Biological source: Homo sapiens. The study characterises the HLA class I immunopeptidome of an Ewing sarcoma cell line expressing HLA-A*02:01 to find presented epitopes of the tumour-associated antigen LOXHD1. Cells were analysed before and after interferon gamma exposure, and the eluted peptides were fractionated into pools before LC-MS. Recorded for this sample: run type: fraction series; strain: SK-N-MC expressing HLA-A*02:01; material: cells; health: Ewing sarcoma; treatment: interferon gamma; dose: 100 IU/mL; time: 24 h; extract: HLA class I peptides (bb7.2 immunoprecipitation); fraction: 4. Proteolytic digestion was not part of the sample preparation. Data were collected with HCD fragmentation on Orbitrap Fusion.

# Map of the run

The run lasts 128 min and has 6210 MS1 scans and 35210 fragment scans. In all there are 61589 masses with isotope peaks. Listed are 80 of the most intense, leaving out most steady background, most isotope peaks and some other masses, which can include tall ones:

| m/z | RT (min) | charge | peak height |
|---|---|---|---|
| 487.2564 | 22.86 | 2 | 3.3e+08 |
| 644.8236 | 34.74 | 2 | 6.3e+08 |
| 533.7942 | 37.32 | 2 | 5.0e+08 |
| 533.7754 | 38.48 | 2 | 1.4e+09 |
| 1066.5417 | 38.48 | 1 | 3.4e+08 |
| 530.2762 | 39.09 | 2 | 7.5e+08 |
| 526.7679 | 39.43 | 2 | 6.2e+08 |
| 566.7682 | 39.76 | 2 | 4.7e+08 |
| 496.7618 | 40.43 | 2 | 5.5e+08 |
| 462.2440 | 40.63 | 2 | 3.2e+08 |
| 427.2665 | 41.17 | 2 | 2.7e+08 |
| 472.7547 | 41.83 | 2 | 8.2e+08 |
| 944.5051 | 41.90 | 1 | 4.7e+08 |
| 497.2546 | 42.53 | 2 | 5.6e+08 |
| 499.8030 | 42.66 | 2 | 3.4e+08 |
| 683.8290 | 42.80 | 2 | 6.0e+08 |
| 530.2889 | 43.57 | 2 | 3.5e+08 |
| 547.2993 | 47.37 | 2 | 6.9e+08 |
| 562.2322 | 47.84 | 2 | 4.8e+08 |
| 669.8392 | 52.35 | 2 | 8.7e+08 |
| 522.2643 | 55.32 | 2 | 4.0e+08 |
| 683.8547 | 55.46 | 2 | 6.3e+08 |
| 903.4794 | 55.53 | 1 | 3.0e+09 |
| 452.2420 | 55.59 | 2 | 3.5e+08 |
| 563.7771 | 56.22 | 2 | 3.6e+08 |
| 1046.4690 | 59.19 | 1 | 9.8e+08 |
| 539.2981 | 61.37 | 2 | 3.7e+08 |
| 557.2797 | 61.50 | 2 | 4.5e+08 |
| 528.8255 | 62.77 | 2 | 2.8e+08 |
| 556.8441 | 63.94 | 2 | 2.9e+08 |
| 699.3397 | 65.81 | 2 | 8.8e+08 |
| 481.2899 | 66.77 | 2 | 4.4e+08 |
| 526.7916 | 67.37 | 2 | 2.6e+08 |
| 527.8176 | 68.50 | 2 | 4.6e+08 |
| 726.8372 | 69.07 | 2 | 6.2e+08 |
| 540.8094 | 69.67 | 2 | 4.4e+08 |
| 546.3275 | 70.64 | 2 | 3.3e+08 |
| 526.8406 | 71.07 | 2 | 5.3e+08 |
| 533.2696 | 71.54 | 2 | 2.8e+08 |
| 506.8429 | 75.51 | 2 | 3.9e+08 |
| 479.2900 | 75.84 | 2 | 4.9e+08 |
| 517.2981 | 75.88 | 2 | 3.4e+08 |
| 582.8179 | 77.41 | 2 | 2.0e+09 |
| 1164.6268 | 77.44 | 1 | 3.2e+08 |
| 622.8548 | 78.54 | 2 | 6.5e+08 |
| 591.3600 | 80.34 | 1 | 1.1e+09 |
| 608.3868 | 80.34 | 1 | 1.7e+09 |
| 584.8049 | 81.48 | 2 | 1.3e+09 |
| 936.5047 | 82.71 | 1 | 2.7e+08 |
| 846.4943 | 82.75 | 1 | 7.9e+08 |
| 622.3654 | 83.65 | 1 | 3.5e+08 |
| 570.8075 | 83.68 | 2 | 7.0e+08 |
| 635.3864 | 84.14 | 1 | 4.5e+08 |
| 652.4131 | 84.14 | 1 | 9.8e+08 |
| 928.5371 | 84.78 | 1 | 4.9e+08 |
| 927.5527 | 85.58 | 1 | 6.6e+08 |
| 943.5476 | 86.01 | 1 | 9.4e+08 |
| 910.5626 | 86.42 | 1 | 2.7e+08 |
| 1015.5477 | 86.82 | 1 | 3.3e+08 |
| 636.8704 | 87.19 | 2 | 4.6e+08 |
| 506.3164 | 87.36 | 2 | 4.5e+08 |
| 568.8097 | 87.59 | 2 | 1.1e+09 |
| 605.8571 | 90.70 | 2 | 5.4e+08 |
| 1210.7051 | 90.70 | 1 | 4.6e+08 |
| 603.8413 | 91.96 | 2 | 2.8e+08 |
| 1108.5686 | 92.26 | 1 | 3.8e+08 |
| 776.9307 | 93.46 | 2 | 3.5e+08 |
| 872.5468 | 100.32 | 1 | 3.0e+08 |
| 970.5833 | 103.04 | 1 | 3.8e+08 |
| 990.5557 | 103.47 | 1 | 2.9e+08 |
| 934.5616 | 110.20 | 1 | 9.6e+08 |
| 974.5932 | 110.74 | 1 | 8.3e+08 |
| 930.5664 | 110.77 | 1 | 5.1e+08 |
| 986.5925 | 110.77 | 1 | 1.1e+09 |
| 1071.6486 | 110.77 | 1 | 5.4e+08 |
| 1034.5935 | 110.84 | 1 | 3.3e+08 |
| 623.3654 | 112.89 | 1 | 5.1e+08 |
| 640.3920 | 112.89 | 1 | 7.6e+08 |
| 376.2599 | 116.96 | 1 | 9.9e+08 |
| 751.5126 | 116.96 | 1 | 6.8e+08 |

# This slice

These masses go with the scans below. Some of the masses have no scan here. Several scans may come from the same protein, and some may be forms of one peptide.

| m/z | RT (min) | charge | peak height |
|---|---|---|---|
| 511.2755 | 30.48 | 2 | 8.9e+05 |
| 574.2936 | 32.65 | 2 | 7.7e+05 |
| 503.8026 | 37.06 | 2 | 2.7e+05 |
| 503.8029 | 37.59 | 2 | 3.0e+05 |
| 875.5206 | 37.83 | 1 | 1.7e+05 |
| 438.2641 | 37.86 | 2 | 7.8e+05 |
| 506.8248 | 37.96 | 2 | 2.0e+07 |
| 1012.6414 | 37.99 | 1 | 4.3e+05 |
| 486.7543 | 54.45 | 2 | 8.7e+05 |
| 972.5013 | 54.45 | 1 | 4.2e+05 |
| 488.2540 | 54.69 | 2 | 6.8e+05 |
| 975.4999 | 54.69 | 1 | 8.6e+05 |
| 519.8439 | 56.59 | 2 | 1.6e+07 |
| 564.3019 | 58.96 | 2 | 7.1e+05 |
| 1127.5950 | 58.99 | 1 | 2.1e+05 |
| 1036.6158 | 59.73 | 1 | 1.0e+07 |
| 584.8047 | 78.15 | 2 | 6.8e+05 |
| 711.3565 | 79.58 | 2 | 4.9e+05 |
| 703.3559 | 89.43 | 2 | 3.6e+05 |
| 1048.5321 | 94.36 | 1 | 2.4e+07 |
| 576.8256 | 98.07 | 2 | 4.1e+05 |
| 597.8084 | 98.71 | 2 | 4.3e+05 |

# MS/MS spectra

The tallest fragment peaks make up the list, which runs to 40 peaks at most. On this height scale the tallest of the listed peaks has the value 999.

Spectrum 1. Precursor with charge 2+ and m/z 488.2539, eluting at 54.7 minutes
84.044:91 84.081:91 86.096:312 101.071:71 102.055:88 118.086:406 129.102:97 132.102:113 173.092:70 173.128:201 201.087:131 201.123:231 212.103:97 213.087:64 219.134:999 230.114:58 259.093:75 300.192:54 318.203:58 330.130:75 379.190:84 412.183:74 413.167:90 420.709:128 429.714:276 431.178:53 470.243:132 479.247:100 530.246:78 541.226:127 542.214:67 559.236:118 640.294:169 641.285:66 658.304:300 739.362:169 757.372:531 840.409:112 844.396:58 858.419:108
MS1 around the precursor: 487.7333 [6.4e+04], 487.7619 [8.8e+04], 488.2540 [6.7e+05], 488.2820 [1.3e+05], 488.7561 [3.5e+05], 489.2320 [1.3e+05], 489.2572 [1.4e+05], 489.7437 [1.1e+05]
Likeliest peptide: QTAEEVVTV
Assignment confidence: very high, 99%
Source protein: UBX domain-containing protein 8 (UBXN8, O00124)
Assignments: 219.13 -> y2, 757.37 -> b7, 118.09 -> y1, 658.30 -> b6, 201.12 -> y2-H2O, 640.29 -> b6-H2O, 739.36 -> b7-H2O, 201.09 -> int. AE, 541.23 -> b5-H2O, 559.24 -> b5, 840.41 -> b8-H2O, 858.42 -> b8, 479.25 -> precursor-H2O^2, 212.10 -> b2-H2O, 84.04 -> Imm-E-H2O, 413.17 -> b4-NH3, 102.06 -> Imm-E, 330.13 -> int. AEE, 259.09 -> int. EE, 412.18 -> b4-H2O, 101.07 -> a1, 173.09 -> int. TA, 542.21 -> b5-NH3, 213.09 -> b2-NH3, 230.11 -> b2, 318.20 -> y3, 300.19 -> y3-H2O, 431.18 -> int. TAEE

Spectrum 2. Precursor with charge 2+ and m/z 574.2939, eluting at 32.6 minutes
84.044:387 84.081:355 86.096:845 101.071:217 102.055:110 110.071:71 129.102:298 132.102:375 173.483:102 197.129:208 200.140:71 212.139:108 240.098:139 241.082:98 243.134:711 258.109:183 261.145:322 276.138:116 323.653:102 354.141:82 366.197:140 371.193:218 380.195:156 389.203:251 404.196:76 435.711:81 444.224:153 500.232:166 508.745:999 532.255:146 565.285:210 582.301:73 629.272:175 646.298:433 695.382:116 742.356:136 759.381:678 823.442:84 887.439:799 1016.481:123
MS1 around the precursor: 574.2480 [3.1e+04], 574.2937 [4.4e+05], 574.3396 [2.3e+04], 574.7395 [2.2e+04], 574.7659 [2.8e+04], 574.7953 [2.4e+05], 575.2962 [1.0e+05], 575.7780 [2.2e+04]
Likeliest peptide: KM(ox)QQNIQEL
Assignment confidence: very high, 99%
Source protein: Myosin-9 (MYH9, P35579)
Assignments: 508.75 -> b8^2, 86.10 -> Imm-L/I, 887.44 -> b7, 243.13 -> y2-H2O, 759.38 -> b6, 646.30 -> b5, 84.04 -> Imm-E-H2O, 132.10 -> y1, 84.08 -> Imm-K-NH3, 261.15 -> y2, 389.20 -> y3, 371.19 -> y3-H2O, 101.07 -> Imm-Q, 565.29 -> precursor-H2O^2, 258.11 -> int. QE, 629.27 -> b5-NH3, 500.23 -> b8-NH3^2, 380.20 -> b6^2, 444.22 -> b7^2, 532.26 -> b4, 240.10 -> int. QE-H2O, 742.36 -> b6-NH3, 1016.48 -> b8, 276.14 -> b2, 695.38 -> b6-CH4SO, 102.06 -> Imm-E, 212.14 -> b2-CH4SO, 323.65 -> b5^2, 823.44 -> b7-CH4SO, 435.71 -> b7-NH3^2, 404.20 -> b3, 582.30 -> b5-CH4SO

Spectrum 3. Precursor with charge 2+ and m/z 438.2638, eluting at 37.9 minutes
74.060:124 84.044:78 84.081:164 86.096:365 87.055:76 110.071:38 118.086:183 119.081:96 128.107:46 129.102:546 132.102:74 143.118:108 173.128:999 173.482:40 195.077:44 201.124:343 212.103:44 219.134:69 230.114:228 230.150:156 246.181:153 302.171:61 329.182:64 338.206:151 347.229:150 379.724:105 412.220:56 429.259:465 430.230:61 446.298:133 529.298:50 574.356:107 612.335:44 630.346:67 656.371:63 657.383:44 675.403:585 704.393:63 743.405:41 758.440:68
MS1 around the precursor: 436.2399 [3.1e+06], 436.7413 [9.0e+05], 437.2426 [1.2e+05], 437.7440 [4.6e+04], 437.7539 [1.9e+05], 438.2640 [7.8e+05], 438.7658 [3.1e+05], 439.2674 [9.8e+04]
Likeliest peptide: SLTQVTKV
Assignment confidence: very high, 99%
Source protein: Ubinuclein-2 (UBN2, Q6ZU65)
Assignments: 173.13 -> a2, 675.40 -> y6, 429.26 -> precursor-H2O^2, 86.10 -> Imm-L/I, 201.12 -> b2, 230.11 -> int. TQ, 118.09 -> y1, 84.08 -> Imm-K-NH3, 230.15 -> int. TK, 246.18 -> y2, 338.21 -> y6^2, 347.23 -> y3, 446.30 -> y4, 74.06 -> Imm-T, 574.36 -> y5, 379.72 -> b7^2, 84.04 -> Imm-Q-NH3, 758.44 -> b7, 630.35 -> b6, 329.18 -> int. TQV, 302.17 -> b3, 430.23 -> b4, 412.22 -> b4-H2O, 529.30 -> b5, 212.10 -> int. TQ-H2O, 612.34 -> b6-H2O

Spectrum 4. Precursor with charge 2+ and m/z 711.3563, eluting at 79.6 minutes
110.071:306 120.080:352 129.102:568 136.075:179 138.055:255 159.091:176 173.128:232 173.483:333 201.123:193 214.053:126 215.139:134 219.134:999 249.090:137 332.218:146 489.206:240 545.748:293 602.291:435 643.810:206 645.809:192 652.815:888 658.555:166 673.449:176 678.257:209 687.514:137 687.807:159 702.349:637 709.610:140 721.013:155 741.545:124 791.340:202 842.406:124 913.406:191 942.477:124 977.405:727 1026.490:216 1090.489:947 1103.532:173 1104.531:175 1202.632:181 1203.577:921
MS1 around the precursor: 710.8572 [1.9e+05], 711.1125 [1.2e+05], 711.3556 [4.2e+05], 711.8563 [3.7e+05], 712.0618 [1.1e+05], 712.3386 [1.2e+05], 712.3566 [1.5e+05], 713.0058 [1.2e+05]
Likeliest peptide: TM(ox)YEHLGELLTV
Assignment confidence: very high, 99%
Source protein: WASH complex subunit 4 (WASHC4, Q2M389)
Assignments: 219.13 -> y2, 1090.49 -> b9, 1203.58 -> b10, 652.82 -> b11^2, 977.41 -> b8, 702.35 -> precursor-H2O^2, 602.29 -> b10^2, 110.07 -> Imm-H, 545.75 -> b9^2, 489.21 -> b8^2, 1026.49 -> b9-CH4SO, 678.26 -> b5, 643.81 -> b11-H2O^2, 791.34 -> b6, 201.12 -> y2-H2O, 913.41 -> b8-CH4SO, 136.08 -> Imm-Y, 332.22 -> y3, 249.09 -> b2, 215.14 -> int. LT

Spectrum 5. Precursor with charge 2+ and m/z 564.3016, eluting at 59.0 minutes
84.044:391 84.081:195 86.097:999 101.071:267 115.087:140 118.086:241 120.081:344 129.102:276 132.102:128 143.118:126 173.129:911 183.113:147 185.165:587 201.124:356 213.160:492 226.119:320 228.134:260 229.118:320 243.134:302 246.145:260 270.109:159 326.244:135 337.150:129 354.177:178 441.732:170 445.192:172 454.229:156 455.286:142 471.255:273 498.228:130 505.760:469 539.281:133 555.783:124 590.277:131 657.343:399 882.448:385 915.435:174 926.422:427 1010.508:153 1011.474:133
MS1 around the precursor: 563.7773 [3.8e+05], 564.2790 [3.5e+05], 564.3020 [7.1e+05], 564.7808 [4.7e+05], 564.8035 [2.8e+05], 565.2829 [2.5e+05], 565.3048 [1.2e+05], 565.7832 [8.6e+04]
Likeliest peptide: VILESDPQQV
Assignment confidence: very high, 99%
Source protein: Coatomer subunit zeta-1 (COPZ1, P61923) (or a close relative)
Assignments: 86.10 -> Imm-L/I, 185.17 -> a2, 213.16 -> b2, 657.34 -> b6, 84.04 -> Imm-E-H2O, 882.45 -> b8, 229.12 -> y2-NH3, 226.12 -> int. PQ, 243.13 -> int. LE, 471.26 -> y4, 101.07 -> Imm-Q, 246.15 -> y2, 228.13 -> y2-H2O, 118.09 -> y1, 354.18 -> int. PQQ, 915.44 -> y8, 445.19 -> int. LESD, 454.23 -> y4-NH3, 1010.51 -> b9, 455.29 -> b4, 326.24 -> b3, 555.78 -> precursor-NH3^2

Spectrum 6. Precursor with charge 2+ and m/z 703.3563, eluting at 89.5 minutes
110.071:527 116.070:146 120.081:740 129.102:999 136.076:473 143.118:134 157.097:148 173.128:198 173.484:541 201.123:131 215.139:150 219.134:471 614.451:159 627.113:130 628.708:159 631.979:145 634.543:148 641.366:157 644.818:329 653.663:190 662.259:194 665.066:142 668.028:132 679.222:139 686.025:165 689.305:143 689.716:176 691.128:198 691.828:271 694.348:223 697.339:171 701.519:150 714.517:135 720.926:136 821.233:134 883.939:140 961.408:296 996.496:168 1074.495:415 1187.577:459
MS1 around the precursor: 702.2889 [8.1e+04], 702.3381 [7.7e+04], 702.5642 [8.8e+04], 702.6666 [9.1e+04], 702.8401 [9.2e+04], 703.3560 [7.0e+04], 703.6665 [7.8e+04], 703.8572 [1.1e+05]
Against scan 4, the neutral mass is about 16.00 Da lighter. Shared peaks include that scan's y2. Shifted by that mass, divided by the ion's charge: that scan's b5 to 662.26, b8 to 961.41, b9 to 1074.50, b10 to 1187.58, b11^2 to 644.82.
Likeliest peptide: TMYEHLGELLTV
Assignment confidence: high, 90%
Source protein: WASH complex subunit 4 (WASHC4, Q2M389)
Assignments: 110.07 -> Imm-H, 136.08 -> Imm-Y, 219.13 -> y2, 1187.58 -> b10, 1074.50 -> b9, 644.82 -> b11^2, 961.41 -> b8, 694.35 -> precursor-H2O^2, 662.26 -> b5, 201.12 -> y2-H2O

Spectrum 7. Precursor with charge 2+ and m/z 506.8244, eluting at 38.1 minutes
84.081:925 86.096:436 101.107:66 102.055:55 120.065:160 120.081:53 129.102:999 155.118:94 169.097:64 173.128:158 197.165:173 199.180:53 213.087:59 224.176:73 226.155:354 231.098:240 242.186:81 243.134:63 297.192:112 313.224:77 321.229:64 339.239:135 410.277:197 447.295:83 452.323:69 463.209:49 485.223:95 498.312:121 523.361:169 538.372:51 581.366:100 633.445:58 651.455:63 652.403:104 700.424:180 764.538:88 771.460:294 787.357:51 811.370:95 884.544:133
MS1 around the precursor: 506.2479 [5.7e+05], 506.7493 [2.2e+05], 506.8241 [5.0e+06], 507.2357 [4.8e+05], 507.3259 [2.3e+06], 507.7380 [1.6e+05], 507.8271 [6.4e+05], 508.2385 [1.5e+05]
Likeliest peptide: KIAPKIIET
Assignment confidence: very high, 99%
Source protein: WASH complex subunit 4 (WASHC4, Q2M389)
Assignments: 84.08 -> Imm-K-NH3, 86.10 -> Imm-L/I, 771.46 -> y7, 231.10 -> y2-H2O, 410.28 -> b4, 700.42 -> y6, 120.07 -> y1, 339.24 -> int. PKI, 884.54 -> y8, 498.31 -> precursor-NH3^2, 297.19 -> int. APK, 581.37 -> int. PKIIE, 764.54 -> b7, 447.30 -> b8^2, 242.19 -> b2, 313.22 -> b3, 224.18 -> b2-H2O, 452.32 -> int. PKII, 101.11 -> a1, 651.46 -> b6, 633.45 -> b6-H2O, 102.06 -> y1-H2O, 538.37 -> b5

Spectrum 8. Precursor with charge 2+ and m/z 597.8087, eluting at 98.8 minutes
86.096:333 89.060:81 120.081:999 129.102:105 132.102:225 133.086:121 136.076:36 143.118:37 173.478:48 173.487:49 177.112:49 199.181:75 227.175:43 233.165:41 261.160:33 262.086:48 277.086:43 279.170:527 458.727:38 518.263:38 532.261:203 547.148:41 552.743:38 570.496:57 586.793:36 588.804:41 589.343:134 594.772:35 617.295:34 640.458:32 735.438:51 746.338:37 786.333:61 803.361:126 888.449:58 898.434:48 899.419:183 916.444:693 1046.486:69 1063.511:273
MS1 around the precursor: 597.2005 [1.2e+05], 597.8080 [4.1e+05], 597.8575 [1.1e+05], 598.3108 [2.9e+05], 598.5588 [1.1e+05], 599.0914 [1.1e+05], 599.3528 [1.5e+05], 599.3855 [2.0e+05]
Likeliest peptide: LLENM(ox)EGLFL
Assignment confidence: very high, 99%
Source protein: Coatomer subunit zeta-1 (COPZ1, P61923)
Assignments: 120.08 -> Imm-F, 916.44 -> b8, 279.17 -> y2, 86.10 -> Imm-L/I, 1063.51 -> b9, 132.10 -> y1, 899.42 -> b8-NH3, 803.36 -> b7, 199.18 -> a2, 1046.49 -> b9-NH3, 786.33 -> b7-NH3, 888.45 -> a8, 262.09 -> int. NM(ox), 898.43 -> b8-H2O, 277.09 -> int. M(ox)E, 227.18 -> b2, 588.80 -> precursor-H2O^2, 746.34 -> b6, 617.30 -> b5, 261.16 -> y2-H2O

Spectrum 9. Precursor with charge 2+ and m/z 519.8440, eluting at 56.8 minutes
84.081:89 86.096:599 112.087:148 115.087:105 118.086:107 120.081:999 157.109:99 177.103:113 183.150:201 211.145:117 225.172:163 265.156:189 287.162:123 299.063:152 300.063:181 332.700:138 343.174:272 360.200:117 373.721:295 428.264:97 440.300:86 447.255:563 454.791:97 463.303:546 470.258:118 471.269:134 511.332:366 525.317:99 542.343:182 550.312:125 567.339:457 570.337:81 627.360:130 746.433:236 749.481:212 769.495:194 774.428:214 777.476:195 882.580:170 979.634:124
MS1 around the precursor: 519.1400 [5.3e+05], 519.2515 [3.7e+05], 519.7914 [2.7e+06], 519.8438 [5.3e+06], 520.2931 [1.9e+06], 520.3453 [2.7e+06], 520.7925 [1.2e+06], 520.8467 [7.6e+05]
Likeliest peptide: unidentified
Some peaks fit a peptide that may have been co-isolated: RADKVGFFV (2+), giving 118.09 -> y1, 265.16 -> y2, 343.17 -> b3, 471.27 -> b4, 570.34 -> b5, 627.36 -> b6, 774.43 -> b7

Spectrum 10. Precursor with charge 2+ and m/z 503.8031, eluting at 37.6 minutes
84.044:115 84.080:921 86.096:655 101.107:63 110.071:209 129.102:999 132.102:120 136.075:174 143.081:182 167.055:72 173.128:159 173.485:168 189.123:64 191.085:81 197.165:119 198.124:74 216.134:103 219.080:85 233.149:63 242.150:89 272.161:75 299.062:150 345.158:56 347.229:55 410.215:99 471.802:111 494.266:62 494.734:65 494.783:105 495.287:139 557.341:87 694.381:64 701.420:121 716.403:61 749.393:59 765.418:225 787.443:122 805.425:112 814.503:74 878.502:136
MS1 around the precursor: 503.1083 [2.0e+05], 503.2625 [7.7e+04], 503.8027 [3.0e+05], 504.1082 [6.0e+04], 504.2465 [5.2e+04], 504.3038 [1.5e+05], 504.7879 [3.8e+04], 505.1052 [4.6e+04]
Likeliest peptide: KLASIM(ox)SKL
Assignment confidence: very high, 99%
Source protein: Ubinuclein-2 (UBN2, Q6ZU65)
Assignments: 84.08 -> Imm-K-NH3, 86.10 -> Imm-L/I, 765.42 -> y7, 495.29 -> precursor-NH3^2, 878.50 -> y8, 701.42 -> y7-CH4SO, 132.10 -> y1, 471.80 -> precursor-CH4SO^2, 272.16 -> int. LAS, 814.50 -> y8-CH4SO, 694.38 -> y6, 101.11 -> a1, 494.27 -> y4, 347.23 -> y3

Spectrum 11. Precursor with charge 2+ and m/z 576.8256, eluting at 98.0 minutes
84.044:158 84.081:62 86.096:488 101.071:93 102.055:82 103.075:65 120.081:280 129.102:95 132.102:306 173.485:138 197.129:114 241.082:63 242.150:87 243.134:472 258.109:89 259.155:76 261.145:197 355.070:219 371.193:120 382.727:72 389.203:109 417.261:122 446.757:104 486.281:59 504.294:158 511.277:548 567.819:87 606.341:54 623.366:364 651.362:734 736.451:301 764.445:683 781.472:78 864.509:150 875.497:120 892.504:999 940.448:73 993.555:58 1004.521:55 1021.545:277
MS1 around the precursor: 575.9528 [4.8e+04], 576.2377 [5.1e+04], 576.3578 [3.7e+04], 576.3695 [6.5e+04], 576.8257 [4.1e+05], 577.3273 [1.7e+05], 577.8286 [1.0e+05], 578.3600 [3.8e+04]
Likeliest peptide: RFISFLQEL
Assignment confidence: very high, 99%
Source protein: WASH complex subunit 4 (WASHC4, Q2M389)
Assignments: 892.50 -> b7, 651.36 -> b5, 764.45 -> b6, 511.28 -> b8^2, 86.10 -> Imm-L/I, 243.13 -> y2-H2O, 623.37 -> a5, 132.10 -> y1, 736.45 -> a6, 120.08 -> Imm-F, 1021.55 -> b8, 261.15 -> y2, 84.04 -> Imm-E-H2O, 504.29 -> b4, 864.51 -> a7, 417.26 -> b3, 371.19 -> y3-H2O, 389.20 -> y3, 446.76 -> b7^2, 101.07 -> Imm-Q, 258.11 -> int. QE, 242.15 -> int. LQ, 567.82 -> precursor-H2O^2, 102.06 -> Imm-E, 382.73 -> b6^2, 486.28 -> b4-H2O, 993.56 -> a8, 1004.52 -> b8-NH3

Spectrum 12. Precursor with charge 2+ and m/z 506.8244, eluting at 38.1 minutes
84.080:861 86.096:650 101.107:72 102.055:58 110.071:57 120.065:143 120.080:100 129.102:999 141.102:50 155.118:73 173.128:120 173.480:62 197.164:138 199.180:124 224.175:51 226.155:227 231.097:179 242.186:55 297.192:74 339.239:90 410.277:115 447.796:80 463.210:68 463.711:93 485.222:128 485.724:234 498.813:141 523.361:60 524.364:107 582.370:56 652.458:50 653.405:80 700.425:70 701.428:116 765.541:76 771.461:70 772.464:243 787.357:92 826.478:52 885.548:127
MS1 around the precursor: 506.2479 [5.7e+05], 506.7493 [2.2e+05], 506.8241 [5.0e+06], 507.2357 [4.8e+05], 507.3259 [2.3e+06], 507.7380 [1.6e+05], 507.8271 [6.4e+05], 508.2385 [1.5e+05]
Same precursor as scan 7 and at about the same time. Shared peaks include that scan's b2, b4, y1, y6 and y7.
Likeliest peptide: KIAPKIIET
Assignment confidence: very high, 99%
Source protein: WASH complex subunit 4 (WASHC4, Q2M389)
Assignments: 84.08 -> Imm-K-NH3, 86.10 -> Imm-L/I, 231.10 -> y2-H2O, 120.07 -> y1, 410.28 -> b4, 339.24 -> int. PKI, 297.19 -> int. APK, 101.11 -> a1, 771.46 -> y7, 700.43 -> y6, 102.06 -> y1-H2O, 242.19 -> b2, 224.18 -> b2-H2O

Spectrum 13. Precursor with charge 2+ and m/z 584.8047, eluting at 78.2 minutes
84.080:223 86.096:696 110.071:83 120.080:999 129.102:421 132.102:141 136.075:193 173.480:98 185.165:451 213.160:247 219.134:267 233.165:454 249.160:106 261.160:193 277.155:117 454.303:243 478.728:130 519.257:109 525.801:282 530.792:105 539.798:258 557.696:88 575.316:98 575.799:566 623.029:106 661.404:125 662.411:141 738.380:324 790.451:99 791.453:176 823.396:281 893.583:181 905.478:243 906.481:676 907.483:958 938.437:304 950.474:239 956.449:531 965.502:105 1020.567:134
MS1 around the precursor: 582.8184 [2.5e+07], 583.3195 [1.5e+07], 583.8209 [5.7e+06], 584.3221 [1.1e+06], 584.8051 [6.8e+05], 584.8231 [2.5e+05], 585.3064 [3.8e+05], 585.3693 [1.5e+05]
Likeliest peptide: no peptide assigned

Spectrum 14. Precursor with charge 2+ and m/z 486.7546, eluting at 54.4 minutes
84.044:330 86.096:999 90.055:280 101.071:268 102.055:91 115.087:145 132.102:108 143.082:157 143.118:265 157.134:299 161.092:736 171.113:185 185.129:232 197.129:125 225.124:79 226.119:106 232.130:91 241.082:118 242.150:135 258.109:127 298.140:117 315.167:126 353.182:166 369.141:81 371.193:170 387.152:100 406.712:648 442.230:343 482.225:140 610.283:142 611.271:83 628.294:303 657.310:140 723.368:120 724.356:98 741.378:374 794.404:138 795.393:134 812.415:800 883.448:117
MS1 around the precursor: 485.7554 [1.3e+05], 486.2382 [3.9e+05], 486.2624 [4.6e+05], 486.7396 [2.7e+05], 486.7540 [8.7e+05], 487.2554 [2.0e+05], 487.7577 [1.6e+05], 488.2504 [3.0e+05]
Likeliest peptide: QLQEELAAA
Assignment confidence: very high, 99%
Source protein: Myosin-9 (MYH9, P35579)
Assignments: 86.10 -> Imm-L/I, 812.42 -> b7, 161.09 -> y2, 741.38 -> b6, 84.04 -> Imm-E-H2O, 628.29 -> b5, 157.13 -> int. LA-CO, 90.06 -> y1, 101.07 -> a1, 185.13 -> int. LA, 371.19 -> int. LQE, 353.18 -> b3-NH3, 143.08 -> y2-H2O, 610.28 -> b5-H2O, 482.23 -> b4-NH3, 794.40 -> b7-H2O, 242.15 -> b2, 795.39 -> b7-NH3, 258.11 -> int. QE, 723.37 -> b6-H2O, 883.45 -> b8, 387.15 -> int. QEE, 724.36 -> b6-NH3, 102.06 -> Imm-E, 232.13 -> y3, 611.27 -> b5-NH3, 369.14 -> int. QEE-H2O, 225.12 -> b2-NH3

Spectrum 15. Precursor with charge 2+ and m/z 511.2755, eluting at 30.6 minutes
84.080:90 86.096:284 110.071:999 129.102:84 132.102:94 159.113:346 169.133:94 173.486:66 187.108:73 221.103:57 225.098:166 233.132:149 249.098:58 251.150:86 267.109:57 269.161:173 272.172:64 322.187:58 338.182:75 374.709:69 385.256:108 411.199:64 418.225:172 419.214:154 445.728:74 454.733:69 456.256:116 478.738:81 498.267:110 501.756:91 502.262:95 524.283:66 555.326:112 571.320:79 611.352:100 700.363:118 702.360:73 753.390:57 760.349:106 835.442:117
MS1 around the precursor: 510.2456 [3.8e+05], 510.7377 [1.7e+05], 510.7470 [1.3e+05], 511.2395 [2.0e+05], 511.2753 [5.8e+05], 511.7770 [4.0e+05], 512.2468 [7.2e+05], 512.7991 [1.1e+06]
Likeliest peptide: SVSHITQHL
Assignment confidence: very high, 99%
Source protein: WASH complex subunit 4 (WASHC4, Q2M389)
Assignments: 110.07 -> Imm-H, 159.11 -> a2, 86.10 -> Imm-L/I, 269.16 -> y2, 418.23 -> y7^2, 225.10 -> int. SH, 835.44 -> y7, 498.27 -> y4, 611.35 -> y5, 132.10 -> y1, 251.15 -> y2-H2O, 338.18 -> int. SHI, 445.73 -> b8^2, 187.11 -> b2, 374.71 -> y6^2, 524.28 -> b5, 411.20 -> b4, 753.39 -> b7

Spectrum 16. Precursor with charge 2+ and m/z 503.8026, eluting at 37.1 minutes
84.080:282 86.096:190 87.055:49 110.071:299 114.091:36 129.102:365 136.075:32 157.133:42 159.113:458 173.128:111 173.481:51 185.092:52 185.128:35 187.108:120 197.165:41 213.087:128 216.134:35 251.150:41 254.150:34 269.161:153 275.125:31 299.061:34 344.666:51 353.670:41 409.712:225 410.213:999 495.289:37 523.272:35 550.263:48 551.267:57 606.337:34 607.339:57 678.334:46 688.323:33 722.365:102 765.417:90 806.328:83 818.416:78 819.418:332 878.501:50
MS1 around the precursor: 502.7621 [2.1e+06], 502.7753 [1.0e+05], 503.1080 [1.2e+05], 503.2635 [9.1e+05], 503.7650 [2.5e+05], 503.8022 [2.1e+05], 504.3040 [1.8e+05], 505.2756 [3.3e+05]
Likeliest peptide: KLASIM(ox)SKL
Assignment confidence: high, 90%
Source protein: Ubinuclein-2 (UBN2, Q6ZU65)
Assignments: 84.08 -> Imm-K-NH3, 86.10 -> Imm-L/I, 765.42 -> y7, 607.34 -> y5, 878.50 -> y8, 495.29 -> precursor-NH3^2, 114.09 -> y1-H2O

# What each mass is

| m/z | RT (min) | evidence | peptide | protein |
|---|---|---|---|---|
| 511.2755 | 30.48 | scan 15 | SVSHITQHL | WASHC4 |
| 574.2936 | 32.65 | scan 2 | KM(ox)QQNIQEL | MYH9 |
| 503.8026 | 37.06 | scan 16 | KLASIM(ox)SKL | UBN2 |
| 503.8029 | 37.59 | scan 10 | KLASIM(ox)SKL | UBN2 |
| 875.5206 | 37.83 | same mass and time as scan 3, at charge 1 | SLTQVTKV | UBN2 |
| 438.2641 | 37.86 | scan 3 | SLTQVTKV | UBN2 |
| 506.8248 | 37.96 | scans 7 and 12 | KIAPKIIET | WASHC4 |
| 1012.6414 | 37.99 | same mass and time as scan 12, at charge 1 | KIAPKIIET | WASHC4 |
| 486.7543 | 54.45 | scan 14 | QLQEELAAA | MYH9 |
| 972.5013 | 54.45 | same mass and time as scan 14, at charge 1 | QLQEELAAA | MYH9 |
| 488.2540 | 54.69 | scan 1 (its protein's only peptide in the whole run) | QTAEEVVTV | UBXN8 (rests on one peptide) |
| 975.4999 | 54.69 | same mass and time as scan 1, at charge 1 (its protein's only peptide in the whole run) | QTAEEVVTV | UBXN8 (rests on one peptide) |
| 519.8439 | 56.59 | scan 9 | unassigned | - |
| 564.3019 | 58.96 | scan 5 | VILESDPQQV | COPZ1 (or a close relative) |
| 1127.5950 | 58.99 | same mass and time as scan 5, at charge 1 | VILESDPQQV | COPZ1 (or a close relative) |
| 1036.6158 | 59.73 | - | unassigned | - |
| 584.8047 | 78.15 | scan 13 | unassigned | - |
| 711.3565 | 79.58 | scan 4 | TM(ox)YEHLGELLTV | WASHC4 |
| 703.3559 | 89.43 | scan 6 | TMYEHLGELLTV | WASHC4 |
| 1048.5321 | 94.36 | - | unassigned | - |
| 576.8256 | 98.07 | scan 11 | RFISFLQEL | WASHC4 |
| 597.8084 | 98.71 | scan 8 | LLENM(ox)EGLFL | COPZ1 |

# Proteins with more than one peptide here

- Scans 2 and 14: 2 peptides of Myosin-9 (MYH9, P35579). These scans cover residues 940-948 and 1684-1692 of its 1960 residues.
- Scans 3, 10 and 16: 2 peptides of Ubinuclein-2 (UBN2, Q6ZU65). These scans cover residues 805-813 and 922-929 of its 1347 residues.
- Scans 4, 6, 7, 11, 12 and 15: 4 peptides of WASH complex subunit 4 (WASHC4, Q2M389). These scans cover residues 139-147, 173-181, 188-199 and 500-508 of its 1173 residues.
- Scans 5 and 8: 2 peptides of Coatomer subunit zeta-1 (COPZ1, P61923). These scans cover residues 114-123 and 133-142 of its 177 residues. 1 of the peptides could also come from a close relative.